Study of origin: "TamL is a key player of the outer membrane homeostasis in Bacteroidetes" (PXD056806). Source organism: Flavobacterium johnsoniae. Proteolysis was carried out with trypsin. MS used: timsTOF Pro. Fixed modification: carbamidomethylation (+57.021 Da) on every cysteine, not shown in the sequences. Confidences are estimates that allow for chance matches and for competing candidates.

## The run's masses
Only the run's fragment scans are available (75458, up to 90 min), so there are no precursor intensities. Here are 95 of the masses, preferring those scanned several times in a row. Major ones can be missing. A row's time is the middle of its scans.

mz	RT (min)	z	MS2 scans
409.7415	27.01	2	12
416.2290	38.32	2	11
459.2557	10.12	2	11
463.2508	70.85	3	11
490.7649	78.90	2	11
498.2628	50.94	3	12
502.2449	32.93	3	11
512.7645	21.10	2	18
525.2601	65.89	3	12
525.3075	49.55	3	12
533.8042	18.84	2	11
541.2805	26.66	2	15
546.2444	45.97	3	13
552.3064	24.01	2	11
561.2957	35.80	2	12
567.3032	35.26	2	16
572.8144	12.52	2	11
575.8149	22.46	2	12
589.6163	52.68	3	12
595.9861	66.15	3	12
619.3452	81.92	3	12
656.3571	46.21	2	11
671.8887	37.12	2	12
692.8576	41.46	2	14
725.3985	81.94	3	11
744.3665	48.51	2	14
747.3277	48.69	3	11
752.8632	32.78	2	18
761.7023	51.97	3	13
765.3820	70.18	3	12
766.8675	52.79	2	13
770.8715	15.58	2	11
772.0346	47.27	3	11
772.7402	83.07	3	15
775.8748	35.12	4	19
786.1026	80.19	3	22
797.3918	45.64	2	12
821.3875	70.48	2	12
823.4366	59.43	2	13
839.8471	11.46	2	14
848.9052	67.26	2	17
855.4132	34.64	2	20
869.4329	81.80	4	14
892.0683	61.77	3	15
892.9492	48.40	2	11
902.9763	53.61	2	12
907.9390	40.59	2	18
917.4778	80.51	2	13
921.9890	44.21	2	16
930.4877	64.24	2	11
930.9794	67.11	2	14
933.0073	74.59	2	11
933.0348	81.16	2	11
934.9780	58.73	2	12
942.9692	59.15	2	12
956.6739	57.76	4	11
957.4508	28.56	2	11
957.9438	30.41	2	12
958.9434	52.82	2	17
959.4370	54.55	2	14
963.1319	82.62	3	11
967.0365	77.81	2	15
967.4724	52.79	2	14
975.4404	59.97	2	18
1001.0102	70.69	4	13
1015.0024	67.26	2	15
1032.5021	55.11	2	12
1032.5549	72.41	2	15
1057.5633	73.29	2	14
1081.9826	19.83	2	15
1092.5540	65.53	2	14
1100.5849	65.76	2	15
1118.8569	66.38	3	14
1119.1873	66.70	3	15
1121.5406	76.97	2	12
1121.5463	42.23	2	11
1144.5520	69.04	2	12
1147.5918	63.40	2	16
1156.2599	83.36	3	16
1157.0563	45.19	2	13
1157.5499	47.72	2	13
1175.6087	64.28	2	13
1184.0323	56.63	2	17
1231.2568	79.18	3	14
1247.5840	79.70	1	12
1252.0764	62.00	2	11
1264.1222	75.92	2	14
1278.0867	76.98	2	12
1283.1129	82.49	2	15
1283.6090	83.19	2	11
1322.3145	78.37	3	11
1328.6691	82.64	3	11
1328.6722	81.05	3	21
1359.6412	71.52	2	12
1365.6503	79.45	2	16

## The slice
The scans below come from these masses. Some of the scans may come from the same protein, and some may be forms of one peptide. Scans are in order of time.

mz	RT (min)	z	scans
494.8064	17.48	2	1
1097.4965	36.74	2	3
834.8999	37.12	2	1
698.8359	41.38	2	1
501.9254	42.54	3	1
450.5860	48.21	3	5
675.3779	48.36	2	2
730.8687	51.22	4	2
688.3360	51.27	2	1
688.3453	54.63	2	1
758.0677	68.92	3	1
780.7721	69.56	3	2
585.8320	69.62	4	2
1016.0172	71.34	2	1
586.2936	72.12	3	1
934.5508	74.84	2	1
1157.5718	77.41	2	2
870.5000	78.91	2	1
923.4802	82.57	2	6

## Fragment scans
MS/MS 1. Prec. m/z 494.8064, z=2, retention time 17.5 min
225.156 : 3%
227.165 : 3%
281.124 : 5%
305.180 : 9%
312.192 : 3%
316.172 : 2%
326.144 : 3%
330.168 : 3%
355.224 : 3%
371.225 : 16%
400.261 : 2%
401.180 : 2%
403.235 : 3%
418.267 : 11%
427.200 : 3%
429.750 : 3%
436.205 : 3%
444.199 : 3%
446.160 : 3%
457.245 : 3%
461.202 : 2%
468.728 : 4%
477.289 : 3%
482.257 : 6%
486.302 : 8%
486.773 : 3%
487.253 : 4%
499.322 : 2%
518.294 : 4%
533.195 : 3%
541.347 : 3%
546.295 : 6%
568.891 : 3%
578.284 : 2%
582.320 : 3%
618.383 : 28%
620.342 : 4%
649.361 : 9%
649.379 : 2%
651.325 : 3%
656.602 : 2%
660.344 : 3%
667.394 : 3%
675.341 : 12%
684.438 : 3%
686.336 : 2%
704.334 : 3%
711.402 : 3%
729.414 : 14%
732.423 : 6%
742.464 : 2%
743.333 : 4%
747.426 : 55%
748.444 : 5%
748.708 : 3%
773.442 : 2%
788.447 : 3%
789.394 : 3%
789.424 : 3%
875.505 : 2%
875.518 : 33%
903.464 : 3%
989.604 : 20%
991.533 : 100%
Interpreted peaks:
- 305.180: y_3
- 418.267: y_4
- 618.383: y_6
- 747.426: y_7
- 875.518: y_8
- 371.225: b_3
- 684.438: b_6
- 400.261: y_4-H2O
- 499.322: y_5-H2O
- 729.414: y_7-H2O
- 429.750: y_8-NH3++
- 225.156: b_2-NH3
- 667.394: b_6-NH3
- 330.168: internal ETV
Peptide candidates:
1) LKETVLGTK | confident

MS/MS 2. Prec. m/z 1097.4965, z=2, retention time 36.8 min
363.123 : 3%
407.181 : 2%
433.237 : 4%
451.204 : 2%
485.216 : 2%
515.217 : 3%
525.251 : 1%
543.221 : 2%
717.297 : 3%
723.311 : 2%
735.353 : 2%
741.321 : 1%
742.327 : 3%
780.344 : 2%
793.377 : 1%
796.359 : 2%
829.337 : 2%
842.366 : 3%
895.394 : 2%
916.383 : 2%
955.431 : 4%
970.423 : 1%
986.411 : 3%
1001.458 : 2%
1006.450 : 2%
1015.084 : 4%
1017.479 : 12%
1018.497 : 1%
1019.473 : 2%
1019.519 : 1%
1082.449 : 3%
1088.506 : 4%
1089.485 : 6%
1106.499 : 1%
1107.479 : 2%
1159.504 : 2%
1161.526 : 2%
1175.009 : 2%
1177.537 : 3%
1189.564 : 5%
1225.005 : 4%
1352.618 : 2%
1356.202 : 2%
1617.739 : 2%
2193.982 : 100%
Interpreted peaks:
- 433.237: y_4
- 735.353: y_7
- 1017.479: y_11
- 1088.506: y_12
- 1189.564: y_13
- 1352.618: y_14
- 741.321: b_7
- 842.366: b_8
- 1106.499: b_10
- 1177.537: b_11
- 723.311: b_7-H2O
- 1159.504: b_11-H2O
- 2193.982: precursor
Peptide candidates:
1) AGGTYQYTYTAPGAGCAANTAK | fairly confident

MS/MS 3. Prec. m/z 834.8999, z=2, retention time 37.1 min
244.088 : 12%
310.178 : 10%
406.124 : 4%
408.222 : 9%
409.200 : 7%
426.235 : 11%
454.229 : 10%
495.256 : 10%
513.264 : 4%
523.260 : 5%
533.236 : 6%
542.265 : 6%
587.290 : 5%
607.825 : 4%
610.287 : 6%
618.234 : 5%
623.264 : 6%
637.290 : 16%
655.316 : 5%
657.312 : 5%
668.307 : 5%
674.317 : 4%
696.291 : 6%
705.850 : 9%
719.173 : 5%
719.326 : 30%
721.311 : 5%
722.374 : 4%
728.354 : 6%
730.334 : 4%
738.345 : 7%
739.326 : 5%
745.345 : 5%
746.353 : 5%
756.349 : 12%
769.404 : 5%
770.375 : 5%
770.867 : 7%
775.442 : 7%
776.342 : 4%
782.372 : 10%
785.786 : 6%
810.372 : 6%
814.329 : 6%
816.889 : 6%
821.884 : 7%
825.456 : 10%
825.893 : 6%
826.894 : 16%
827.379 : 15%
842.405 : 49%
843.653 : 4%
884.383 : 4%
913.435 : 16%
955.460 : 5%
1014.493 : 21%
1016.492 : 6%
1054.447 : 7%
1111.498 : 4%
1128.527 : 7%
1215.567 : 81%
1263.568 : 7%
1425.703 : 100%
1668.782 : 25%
Interpreted peaks:
- 310.178: y_2
- 587.290: y_4
- 674.317: y_5
- 745.345: y_6
- 842.405: y_7
- 913.435: y_8
- 1014.493: y_9
- 1128.527: y_10
- 1215.567: y_11
- 1425.703: y_13
- 770.375: y_14++
- 244.088: b_2
- 454.229: b_4
- 655.316: b_6
- 756.349: b_7
- 827.379: b_8
- 1111.498: y_10-NH3
- 523.260: b_5-H2O
- 637.290: b_6-H2O
- 738.345: b_7-H2O
- 739.326: b_7-NH3
- 810.372: b_8-NH3
- 426.235: a_4
- 728.354: a_7
- 825.893: precursor-H2O++
- 1668.782: precursor
- 513.264: internal PISNT
- 533.236: internal PASYN
Peptide candidates:
1) ENPISNTAPASYNYK | confident

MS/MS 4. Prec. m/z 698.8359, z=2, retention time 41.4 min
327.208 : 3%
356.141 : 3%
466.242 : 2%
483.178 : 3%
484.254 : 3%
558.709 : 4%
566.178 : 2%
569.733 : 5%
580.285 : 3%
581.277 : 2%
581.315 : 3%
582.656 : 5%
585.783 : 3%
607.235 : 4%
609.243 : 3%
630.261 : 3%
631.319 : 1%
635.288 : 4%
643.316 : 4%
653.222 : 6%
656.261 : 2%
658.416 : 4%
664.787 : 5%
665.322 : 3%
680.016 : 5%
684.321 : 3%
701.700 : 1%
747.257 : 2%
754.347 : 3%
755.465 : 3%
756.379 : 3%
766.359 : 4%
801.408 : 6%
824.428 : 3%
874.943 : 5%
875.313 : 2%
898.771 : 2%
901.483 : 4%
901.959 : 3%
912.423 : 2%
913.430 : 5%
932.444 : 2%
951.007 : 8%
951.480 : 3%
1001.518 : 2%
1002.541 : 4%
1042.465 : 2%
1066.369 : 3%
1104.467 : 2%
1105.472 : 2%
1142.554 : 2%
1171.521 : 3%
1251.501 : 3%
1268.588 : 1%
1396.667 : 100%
Interpreted peaks:
- 466.242: y_3
- 580.285: y_4
- 766.359: y_5
- 913.430: y_6
- 1042.465: y_7
- 1171.521: y_8
- 1268.588: y_9
- 631.319: b_5
- 327.208: a_3
- 1396.667: precursor
Peptide candidates:
1) KPEEFWNQYR | fairly confident

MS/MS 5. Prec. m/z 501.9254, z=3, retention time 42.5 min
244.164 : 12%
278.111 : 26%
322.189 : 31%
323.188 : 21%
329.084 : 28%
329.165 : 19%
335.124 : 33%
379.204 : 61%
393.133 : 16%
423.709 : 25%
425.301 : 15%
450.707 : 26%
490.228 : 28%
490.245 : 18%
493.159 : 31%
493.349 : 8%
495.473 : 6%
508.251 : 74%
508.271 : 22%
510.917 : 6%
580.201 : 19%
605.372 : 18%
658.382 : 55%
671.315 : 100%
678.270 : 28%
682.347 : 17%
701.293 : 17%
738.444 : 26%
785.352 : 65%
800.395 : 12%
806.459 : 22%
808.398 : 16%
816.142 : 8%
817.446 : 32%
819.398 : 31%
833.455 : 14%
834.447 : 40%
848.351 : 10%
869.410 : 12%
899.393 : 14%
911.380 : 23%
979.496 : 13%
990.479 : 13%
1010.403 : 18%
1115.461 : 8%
Interpreted peaks:
- 322.189: y_2
- 379.204: y_3
- 508.251: y_4
- 671.315: y_5
- 785.352: y_6
- 899.393: y_7
- 605.372: b_5
- 833.455: b_7
- 490.245: y_4-H2O
- 979.496: b_8-NH3
Peptide candidates:
1) KIISYNNYEGFR | confident

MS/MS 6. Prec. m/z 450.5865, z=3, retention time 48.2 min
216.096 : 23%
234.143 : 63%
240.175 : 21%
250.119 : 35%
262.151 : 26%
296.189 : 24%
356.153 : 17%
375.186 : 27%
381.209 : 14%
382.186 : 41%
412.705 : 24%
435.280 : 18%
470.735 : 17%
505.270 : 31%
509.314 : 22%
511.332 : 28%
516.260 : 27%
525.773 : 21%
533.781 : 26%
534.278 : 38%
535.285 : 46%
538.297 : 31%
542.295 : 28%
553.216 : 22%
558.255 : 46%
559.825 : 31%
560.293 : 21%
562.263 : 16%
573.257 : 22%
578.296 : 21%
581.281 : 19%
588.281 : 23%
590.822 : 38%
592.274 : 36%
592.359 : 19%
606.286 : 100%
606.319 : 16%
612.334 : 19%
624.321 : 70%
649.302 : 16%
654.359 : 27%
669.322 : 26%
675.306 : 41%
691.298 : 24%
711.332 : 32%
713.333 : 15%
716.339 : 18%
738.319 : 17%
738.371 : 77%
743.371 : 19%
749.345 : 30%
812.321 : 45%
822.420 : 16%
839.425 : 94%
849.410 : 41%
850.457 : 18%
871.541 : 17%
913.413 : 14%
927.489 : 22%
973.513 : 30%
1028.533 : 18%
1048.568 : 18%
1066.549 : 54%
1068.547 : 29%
Interpreted peaks:
- 234.143: y_2
- 381.209: y_3
- 509.314: y_4
- 738.371: y_6
- 839.425: y_7
- 505.270: y_9++
- 1066.549: y_10
- 533.781: y_10++
- 511.332: b_6
- 606.319: y_5-H2O
Peptide candidates:
1) LGLGGITNDKFSK | confident

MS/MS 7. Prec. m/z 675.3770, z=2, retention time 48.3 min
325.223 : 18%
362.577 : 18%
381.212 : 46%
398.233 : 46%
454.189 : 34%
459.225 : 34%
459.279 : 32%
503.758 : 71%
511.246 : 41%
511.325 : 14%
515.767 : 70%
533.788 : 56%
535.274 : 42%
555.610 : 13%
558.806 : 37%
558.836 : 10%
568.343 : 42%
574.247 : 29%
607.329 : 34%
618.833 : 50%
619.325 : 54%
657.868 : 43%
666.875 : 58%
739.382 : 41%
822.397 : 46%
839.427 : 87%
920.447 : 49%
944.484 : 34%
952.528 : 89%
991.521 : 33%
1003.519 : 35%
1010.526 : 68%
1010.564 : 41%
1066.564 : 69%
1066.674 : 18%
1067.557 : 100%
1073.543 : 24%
The same neutral mass as scan 6, in a different charge state and at about the same time. The peaks in common include that scan's b_6, y_3, y_7, y_10 and y_10++.
Interpreted peaks:
- 381.212: y_3
- 839.427: y_7
- 952.528: y_8
- 1066.564: y_10
- 533.788: y_10++
- 618.833: y_12++
- 398.233: b_5
- 511.325: b_6
- 558.806: b_11++
- 822.397: y_7-NH3
- 991.521: y_9-H2O
- 666.875: precursor-NH3++
Peptide candidates:
1) LGLGGITNDKFSK | confident

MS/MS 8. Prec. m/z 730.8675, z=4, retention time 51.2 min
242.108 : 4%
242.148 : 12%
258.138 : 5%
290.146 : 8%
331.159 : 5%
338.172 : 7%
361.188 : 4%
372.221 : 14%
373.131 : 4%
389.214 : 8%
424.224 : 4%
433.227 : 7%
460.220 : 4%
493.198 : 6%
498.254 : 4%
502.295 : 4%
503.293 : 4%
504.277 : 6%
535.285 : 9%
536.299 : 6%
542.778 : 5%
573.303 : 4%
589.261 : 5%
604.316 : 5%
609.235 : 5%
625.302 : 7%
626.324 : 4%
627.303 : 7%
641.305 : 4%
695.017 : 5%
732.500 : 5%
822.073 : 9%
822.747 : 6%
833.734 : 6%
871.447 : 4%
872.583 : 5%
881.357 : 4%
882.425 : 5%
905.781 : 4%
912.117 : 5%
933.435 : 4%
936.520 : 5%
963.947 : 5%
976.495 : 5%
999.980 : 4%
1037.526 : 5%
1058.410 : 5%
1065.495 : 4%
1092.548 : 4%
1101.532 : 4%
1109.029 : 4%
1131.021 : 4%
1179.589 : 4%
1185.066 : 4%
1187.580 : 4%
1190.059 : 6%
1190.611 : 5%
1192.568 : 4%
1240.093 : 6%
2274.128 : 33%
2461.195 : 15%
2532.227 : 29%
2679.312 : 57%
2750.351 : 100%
Interpreted peaks:
- 372.221: y_3
- 535.285: y_4
- 1101.532: y_18++
- 1187.580: y_20++
- 2461.195: y_21
- 2532.227: y_22
- 2679.312: y_23
- 2750.351: y_24
- 242.148: b_3
- 389.214: b_4
- 498.254: y_8-NH3++
- 1092.548: y_18-H2O++
- 1185.066: b_22-NH3++
- 290.146: internal AFA
- 331.159: internal SDK
- 641.305: internal PKHDY
Peptide candidates:
1) AVAFASTAESDKQLVFENPKHDYPQK | fairly confident

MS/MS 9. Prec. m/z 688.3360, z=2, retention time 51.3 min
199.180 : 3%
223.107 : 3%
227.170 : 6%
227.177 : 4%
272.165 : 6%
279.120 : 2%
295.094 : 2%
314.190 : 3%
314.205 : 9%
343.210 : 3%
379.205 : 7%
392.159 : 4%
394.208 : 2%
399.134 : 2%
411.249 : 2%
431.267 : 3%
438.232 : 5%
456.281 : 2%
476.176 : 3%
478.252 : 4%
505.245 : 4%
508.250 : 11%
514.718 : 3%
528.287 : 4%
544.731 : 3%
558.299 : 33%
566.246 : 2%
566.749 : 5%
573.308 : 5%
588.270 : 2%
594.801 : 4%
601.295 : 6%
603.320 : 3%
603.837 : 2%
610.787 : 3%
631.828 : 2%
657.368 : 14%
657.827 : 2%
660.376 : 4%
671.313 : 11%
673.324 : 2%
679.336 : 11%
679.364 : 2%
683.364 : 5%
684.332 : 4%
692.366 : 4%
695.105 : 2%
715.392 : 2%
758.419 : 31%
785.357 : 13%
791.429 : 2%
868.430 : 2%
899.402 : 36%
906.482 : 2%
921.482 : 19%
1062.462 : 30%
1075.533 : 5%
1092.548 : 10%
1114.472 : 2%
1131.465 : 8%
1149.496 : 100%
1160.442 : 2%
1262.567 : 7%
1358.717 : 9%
Against scan 5, this peptide measures about 128.10 Da lighter. Recurring here: scan 5's y_3, y_4, y_5, y_6 and y_7.
Interpreted peaks:
- 379.205: y_3
- 508.250: y_4
- 671.313: y_5
- 785.357: y_6
- 899.402: y_7
- 1062.462: y_8
- 1149.496: y_9
- 1262.567: y_10
- 227.177: b_2
- 314.205: b_3
- 868.430: b_7
- 1131.465: y_9-H2O
- 566.246: y_9-H2O++
- 573.308: b_5-H2O
- 199.180: a_2
- 679.336: precursor-H2O++
- 392.159: internal YNN
Peptide candidates:
1) IISYNNYEGFR | confident
Likely also present: LGIGNYTVSQAPR [z=2] - y_3 343.210, y_5 558.299, y_6 657.368, y_7 758.419, y_8 921.482, y_10 1092.548

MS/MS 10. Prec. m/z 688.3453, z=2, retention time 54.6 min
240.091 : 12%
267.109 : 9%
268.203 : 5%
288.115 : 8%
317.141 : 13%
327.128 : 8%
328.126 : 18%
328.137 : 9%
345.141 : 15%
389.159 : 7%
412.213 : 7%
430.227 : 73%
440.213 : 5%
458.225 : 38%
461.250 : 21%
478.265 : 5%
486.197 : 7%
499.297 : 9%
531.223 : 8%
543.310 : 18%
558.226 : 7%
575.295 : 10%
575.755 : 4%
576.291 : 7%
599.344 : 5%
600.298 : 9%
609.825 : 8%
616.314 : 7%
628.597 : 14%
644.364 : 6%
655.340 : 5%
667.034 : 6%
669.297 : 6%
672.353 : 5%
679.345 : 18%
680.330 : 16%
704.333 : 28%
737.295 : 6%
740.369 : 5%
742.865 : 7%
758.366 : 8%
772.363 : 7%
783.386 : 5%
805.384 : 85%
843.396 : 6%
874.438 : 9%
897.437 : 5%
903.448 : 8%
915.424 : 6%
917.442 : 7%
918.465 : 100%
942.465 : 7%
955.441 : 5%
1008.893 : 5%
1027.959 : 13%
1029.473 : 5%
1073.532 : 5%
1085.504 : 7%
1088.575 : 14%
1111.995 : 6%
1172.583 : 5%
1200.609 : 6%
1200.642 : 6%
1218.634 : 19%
Interpreted peaks:
- 461.250: y_3
- 575.295: y_4
- 704.333: y_5
- 805.384: y_6
- 918.465: y_7
- 1088.575: y_9
- 288.115: b_3
- 345.141: b_4
- 458.225: b_5
- 672.353: b_7
- 915.424: b_9
- 600.298: y_10-H2O++
- 327.128: b_4-H2O
- 440.213: b_5-H2O
- 783.386: b_8-H2O
- 897.437: b_9-H2O
- 430.227: a_5
- 644.364: a_7
- 679.345: precursor-H2O++
- 558.226: internal ENWQ
Peptide candidates:
1) SAEGILTENWQK | confident

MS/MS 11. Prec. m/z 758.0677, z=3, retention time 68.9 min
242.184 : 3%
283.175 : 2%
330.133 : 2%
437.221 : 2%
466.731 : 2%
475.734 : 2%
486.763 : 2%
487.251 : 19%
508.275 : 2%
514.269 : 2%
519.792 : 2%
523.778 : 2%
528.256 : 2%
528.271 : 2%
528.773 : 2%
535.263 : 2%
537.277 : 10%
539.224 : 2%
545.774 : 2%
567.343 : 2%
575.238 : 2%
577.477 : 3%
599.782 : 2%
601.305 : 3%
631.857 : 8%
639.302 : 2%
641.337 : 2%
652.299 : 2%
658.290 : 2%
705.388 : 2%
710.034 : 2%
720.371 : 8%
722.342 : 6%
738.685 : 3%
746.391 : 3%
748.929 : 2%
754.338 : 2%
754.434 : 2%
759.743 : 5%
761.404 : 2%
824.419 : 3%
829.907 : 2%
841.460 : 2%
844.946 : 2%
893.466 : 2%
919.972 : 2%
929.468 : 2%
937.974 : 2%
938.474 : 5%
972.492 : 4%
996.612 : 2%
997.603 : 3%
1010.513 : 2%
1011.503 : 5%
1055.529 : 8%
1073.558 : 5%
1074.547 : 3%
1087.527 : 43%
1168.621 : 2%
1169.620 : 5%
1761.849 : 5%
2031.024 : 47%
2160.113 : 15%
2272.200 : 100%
Interpreted peaks:
- 487.251: y_4
- 1010.513: y_8
- 1761.849: y_15
- 937.974: y_16++
- 2031.024: y_18
- 242.184: b_2
- 996.612: b_10
- 567.343: b_11++
- 631.857: b_12++
- 705.388: b_13++
- 893.466: b_16++
- 929.468: y_16-NH3++
- 2272.200: precursor
- 938.474: y_16++ isotope
Peptide candidates:
1) IKGVLDISGIHEFNYVPNEK | fairly confident

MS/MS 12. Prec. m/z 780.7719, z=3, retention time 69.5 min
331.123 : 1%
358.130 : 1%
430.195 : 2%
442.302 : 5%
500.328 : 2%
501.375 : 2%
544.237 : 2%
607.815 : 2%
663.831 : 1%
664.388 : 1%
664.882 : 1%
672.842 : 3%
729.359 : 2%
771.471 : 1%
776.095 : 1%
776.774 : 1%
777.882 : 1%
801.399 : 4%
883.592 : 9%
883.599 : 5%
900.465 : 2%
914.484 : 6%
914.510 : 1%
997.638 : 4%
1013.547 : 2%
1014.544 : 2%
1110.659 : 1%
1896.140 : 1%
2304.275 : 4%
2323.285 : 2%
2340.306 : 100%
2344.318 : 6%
Interpreted peaks:
- 501.375: y_4
- 883.599: y_8
- 442.302: y_8++
- 997.638: y_9
- 664.388: y_12++
- 801.399: b_7
- 914.484: b_8
- 1013.547: b_9
- 607.815: b_11++
- 729.359: b_13++
- 777.882: b_14++
- 663.831: b_12-NH3++
- 2340.306: precursor
- 1014.544: b_9 isotope
Peptide candidates:
1) TDDLKEVIVSNENPALTIIKK | fairly confident

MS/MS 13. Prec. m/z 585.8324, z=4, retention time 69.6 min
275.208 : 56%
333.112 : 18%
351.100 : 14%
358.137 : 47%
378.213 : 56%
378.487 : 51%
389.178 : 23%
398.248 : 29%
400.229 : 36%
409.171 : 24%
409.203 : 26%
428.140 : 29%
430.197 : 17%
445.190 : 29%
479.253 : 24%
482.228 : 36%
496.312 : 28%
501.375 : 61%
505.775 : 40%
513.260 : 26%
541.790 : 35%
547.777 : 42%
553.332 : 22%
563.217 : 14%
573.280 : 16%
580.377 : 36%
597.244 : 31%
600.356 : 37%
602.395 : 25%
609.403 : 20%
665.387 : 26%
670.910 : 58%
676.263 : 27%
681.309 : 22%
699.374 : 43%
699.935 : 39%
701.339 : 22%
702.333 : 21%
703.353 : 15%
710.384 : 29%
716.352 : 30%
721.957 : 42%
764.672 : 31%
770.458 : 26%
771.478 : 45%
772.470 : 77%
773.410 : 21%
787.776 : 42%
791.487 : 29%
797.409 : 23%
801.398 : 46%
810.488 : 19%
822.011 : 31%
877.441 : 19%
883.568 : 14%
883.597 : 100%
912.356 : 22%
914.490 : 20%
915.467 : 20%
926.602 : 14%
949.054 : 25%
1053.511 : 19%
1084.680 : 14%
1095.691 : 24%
Same neutral mass as scan 12, in a different charge state and at about the same time. Recurring here: scan 12's b_7, b_8, y_4 and y_8.
Interpreted peaks:
- 275.208: y_2
- 501.375: y_4
- 883.597: y_8
- 770.458: y_14++
- 445.190: b_4
- 573.280: b_5
- 702.333: b_6
- 801.398: b_7
- 914.490: b_8
- 541.790: b_10-H2O++
- 358.137: internal NEN
- 496.312: internal PALTI
Peptide candidates:
1) TDDLKEVIVSNENPALTIIKK | fairly confident

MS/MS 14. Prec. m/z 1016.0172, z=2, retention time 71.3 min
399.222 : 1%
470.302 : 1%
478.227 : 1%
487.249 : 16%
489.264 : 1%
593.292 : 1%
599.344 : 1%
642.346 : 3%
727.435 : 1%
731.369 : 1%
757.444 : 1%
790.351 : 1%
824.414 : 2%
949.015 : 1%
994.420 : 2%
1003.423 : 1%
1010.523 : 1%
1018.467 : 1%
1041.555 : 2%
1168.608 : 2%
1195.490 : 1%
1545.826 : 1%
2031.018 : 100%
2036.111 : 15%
Interpreted peaks:
- 487.249: y_4
- 642.346: b_7
- 1168.608: b_11
- 731.369: y_6-H2O
- 2031.018: precursor
Peptide candidates:
1) GVLDISGIHEFNYVPNEK | tentative

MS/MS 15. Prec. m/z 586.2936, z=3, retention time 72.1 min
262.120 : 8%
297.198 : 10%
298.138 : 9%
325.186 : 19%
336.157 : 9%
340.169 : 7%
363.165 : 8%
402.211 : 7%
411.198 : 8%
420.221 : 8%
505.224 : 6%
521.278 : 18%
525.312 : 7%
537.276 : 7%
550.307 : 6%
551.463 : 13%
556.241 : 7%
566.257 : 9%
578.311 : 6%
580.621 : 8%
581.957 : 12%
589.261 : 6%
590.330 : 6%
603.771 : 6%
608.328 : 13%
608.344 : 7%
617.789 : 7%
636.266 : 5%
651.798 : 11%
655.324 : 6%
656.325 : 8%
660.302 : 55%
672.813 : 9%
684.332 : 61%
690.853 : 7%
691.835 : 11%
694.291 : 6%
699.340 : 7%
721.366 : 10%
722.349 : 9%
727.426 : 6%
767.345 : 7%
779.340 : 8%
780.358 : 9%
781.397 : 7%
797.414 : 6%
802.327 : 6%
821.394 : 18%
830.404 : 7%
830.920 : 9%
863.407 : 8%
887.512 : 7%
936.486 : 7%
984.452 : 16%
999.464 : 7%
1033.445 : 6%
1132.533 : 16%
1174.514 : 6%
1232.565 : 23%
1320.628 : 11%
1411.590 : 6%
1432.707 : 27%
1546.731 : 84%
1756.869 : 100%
Interpreted peaks:
- 420.221: y_3
- 521.278: y_4
- 684.332: y_5
- 821.394: y_6
- 411.198: y_6++
- 984.452: y_7
- 566.257: y_8++
- 1232.565: y_9
- 660.302: y_10++
- 1432.707: y_11
- 1546.731: y_12
- 830.404: y_13++
- 325.186: b_3
- 525.312: b_5
- 936.486: b_8
- 537.276: b_9++
- 402.211: y_3-H2O
- 651.798: y_10-NH3++
- 608.344: b_6-H2O
- 1320.628: b_11-NH3
- 297.198: a_3
- 580.621: precursor-NH3+++
- 1756.869: precursor
- 336.157: internal STF
Peptide candidates:
1) PINISTFYHYTSWK | confident

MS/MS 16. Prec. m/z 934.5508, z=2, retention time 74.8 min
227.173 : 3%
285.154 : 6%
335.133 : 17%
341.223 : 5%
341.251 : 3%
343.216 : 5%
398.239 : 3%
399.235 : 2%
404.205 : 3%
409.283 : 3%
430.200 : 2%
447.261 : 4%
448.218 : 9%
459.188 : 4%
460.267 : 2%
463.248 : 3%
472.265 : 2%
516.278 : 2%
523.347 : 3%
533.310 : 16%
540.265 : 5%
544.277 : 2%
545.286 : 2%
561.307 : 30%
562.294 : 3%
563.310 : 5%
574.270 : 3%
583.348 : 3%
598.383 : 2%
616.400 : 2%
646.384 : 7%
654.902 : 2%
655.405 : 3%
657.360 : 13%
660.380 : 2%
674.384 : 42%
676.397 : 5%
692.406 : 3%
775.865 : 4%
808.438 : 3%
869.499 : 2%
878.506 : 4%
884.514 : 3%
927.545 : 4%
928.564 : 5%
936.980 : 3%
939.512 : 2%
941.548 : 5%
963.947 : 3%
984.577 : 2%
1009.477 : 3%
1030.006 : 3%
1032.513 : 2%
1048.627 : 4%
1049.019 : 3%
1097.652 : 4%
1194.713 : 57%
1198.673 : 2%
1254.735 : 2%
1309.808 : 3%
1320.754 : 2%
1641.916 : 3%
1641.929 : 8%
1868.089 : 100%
Interpreted peaks:
- 616.400: y_5
- 927.545: y_8
- 984.577: y_9
- 1097.652: y_10
- 1194.713: y_11
- 1641.916: y_15
- 227.173: b_2
- 341.223: b_3
- 398.239: b_4
- 561.307: b_5
- 674.384: b_6
- 884.514: b_8
- 941.548: b_9
- 598.383: y_5-H2O
- 869.499: y_16-NH3++
- 544.277: b_5-NH3
- 657.360: b_6-NH3
- 533.310: a_5
- 1868.089: precursor
- 285.154: internal ING
- 335.133: internal NGY
- 448.218: internal INGY
- 540.265: internal PVDLD
Peptide candidates:
1) IINGYIPIGPVDLDLKK | confident

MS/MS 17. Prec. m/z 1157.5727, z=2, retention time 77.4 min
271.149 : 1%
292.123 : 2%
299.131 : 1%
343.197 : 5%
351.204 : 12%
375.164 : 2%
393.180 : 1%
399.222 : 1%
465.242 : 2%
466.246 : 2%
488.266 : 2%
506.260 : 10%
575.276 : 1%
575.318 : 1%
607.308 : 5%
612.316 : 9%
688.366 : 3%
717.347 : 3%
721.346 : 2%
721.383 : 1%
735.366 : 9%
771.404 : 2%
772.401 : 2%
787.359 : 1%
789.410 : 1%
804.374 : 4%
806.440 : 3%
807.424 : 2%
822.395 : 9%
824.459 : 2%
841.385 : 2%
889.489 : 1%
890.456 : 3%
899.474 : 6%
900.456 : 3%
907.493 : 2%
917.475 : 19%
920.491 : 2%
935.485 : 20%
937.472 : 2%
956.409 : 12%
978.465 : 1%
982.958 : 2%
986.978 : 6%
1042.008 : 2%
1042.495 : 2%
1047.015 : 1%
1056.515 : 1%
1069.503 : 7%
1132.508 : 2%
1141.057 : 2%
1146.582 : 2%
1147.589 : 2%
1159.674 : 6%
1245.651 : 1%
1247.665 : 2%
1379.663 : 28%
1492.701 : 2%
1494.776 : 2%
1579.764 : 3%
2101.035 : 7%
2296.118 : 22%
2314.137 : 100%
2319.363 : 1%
Interpreted peaks:
- 351.204: y_3
- 465.242: y_4
- 612.316: y_5
- 841.385: y_7
- 956.409: y_8
- 1069.503: y_9
- 1379.663: y_12
- 1579.764: y_14
- 343.197: b_3
- 506.260: b_4
- 607.308: b_5
- 735.366: b_6
- 822.395: b_7
- 935.485: b_8
- 1146.582: b_10
- 1245.651: b_11
- 1042.008: y_18-NH3++
- 717.347: b_6-H2O
- 804.374: b_7-H2O
- 917.475: b_8-H2O
- 907.493: a_8
- 2314.137: precursor
- 1147.589: b_10 isotope
Peptide candidates:
1) TLQYTQSLPNVLDNDFNFGK | confident

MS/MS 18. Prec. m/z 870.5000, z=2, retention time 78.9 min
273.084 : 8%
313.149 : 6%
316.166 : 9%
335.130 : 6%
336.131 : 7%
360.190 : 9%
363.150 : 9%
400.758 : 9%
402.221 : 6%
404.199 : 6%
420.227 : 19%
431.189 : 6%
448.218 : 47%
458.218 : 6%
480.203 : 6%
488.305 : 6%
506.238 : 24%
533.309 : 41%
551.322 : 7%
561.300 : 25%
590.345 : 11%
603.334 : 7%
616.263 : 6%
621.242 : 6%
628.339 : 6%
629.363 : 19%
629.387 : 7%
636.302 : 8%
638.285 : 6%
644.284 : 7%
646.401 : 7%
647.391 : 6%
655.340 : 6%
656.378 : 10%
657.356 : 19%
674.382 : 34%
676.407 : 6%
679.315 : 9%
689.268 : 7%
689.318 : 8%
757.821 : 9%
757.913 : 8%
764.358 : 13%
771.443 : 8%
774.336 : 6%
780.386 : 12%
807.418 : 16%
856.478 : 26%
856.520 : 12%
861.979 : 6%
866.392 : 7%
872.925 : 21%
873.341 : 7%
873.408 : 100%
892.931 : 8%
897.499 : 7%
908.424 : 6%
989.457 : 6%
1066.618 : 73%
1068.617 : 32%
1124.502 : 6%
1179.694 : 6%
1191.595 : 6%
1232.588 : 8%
Against scan 16, the neutral mass is about 128.10 Da lighter. Recurring here: scan 16's b_5 and b_6. Moved by the same mass: scan 16's y_5 to 488.305 (y_4 here), y_9 to 856.478 (y_8 here), y_11 to 1066.618 (y_10 here).
Interpreted peaks:
- 488.305: y_4
- 603.334: y_5
- 856.478: y_8
- 1066.618: y_10
- 1179.694: y_11
- 590.345: y_11++
- 561.300: b_5
- 674.382: b_6
- 771.443: b_7
- 420.227: y_8-NH3++
- 656.378: b_6-H2O
- 657.356: b_6-NH3
- 533.309: a_5
- 861.979: precursor-NH3++
- 448.218: internal INGY
Peptide candidates:
1) IINGYIPIGPVDLDLK | fairly confident

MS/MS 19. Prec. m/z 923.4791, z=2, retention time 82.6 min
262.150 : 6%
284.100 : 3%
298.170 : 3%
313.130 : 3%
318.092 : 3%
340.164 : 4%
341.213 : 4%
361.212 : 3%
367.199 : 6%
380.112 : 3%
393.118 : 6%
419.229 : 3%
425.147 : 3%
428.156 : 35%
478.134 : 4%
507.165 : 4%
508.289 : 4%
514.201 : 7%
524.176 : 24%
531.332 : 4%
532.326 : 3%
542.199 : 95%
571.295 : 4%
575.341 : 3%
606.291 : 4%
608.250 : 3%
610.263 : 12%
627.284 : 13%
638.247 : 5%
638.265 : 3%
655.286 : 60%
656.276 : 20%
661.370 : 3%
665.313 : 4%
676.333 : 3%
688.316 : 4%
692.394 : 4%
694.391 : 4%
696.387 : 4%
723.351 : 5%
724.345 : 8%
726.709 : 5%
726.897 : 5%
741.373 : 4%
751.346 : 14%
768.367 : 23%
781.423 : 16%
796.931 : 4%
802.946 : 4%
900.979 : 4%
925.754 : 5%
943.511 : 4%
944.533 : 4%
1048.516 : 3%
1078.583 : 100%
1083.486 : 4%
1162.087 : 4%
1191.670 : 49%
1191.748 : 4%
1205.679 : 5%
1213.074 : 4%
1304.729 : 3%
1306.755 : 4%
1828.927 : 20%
Interpreted peaks: none made
Peptide candidates: unknown

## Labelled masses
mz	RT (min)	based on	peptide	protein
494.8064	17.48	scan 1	LKETVLGTK	Carboxypeptidase-like regulatory domain-containing protein (A5FMF7)
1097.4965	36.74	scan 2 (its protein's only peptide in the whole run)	AGGTYQYTYTAPGAGCAANTAK	Gliding motility-associated C-terminal domain-containing protein (A0A1M5NHH2) (rests on one peptide)
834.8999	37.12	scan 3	ENPISNTAPASYNYK	Carboxypeptidase-like regulatory domain-containing protein (A5FMF7)
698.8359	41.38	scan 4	KPEEFWNQYR	Carboxypeptidase-like regulatory domain-containing protein (A5FMF7)
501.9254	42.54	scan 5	KIISYNNYEGFR	Carboxypeptidase-like regulatory domain-containing protein (A5FMF7)
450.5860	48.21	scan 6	LGLGGITNDKFSK	Carboxypeptidase-like regulatory domain-containing protein (A5FMF7)
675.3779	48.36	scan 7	LGLGGITNDKFSK	Carboxypeptidase-like regulatory domain-containing protein (A5FMF7)
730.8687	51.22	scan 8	AVAFASTAESDKQLVFENPKHDYPQK	Hypothetical lipoprotein (A5FHJ9)
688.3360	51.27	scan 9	IISYNNYEGFR	Carboxypeptidase-like regulatory domain-containing protein (A5FMF7)
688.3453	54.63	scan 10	SAEGILTENWQK	Hypothetical lipoprotein (A5FHJ9)
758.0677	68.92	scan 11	IKGVLDISGIHEFNYVPNEK	Carboxypeptidase-like regulatory domain-containing protein (A5FMF7)
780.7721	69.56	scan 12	TDDLKEVIVSNENPALTIIKK	Carboxypeptidase-like regulatory domain-containing protein (A5FMF7)
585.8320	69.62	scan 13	TDDLKEVIVSNENPALTIIKK	Carboxypeptidase-like regulatory domain-containing protein (A5FMF7)
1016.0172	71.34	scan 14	GVLDISGIHEFNYVPNEK (uncertain)	Carboxypeptidase-like regulatory domain-containing protein (A5FMF7), if the peptide is right
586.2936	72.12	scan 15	PINISTFYHYTSWK	Carboxypeptidase-like regulatory domain-containing protein (A5FMF7)
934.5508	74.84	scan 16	IINGYIPIGPVDLDLKK	Carboxypeptidase-like regulatory domain-containing protein (A5FMF7)
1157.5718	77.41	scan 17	TLQYTQSLPNVLDNDFNFGK	Carboxypeptidase-like regulatory domain-containing protein (A5FMF7)
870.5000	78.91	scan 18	IINGYIPIGPVDLDLK	Carboxypeptidase-like regulatory domain-containing protein (A5FMF7)
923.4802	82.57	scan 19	unknown	-

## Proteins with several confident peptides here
- Scans 1, 3, 4, 5, 6, 7, 9, 11, 12, 13, 15, 16, 17 and 18: 12 peptides of Carboxypeptidase-like regulatory domain-containing protein (Fjoh_0576, A5FMF7). These scans cover residues 94-114, 200-208, 242-256, 304-323, 406-415, 449-489, 554-567 and 642-661 of its 831 residues. Scan 14 may belong here too.
- Scans 8 and 10: 2 peptides of Hypothetical lipoprotein (Fjoh_2288, A5FHJ9). These scans cover residues 42-53 and 100-125 of its 159 residues.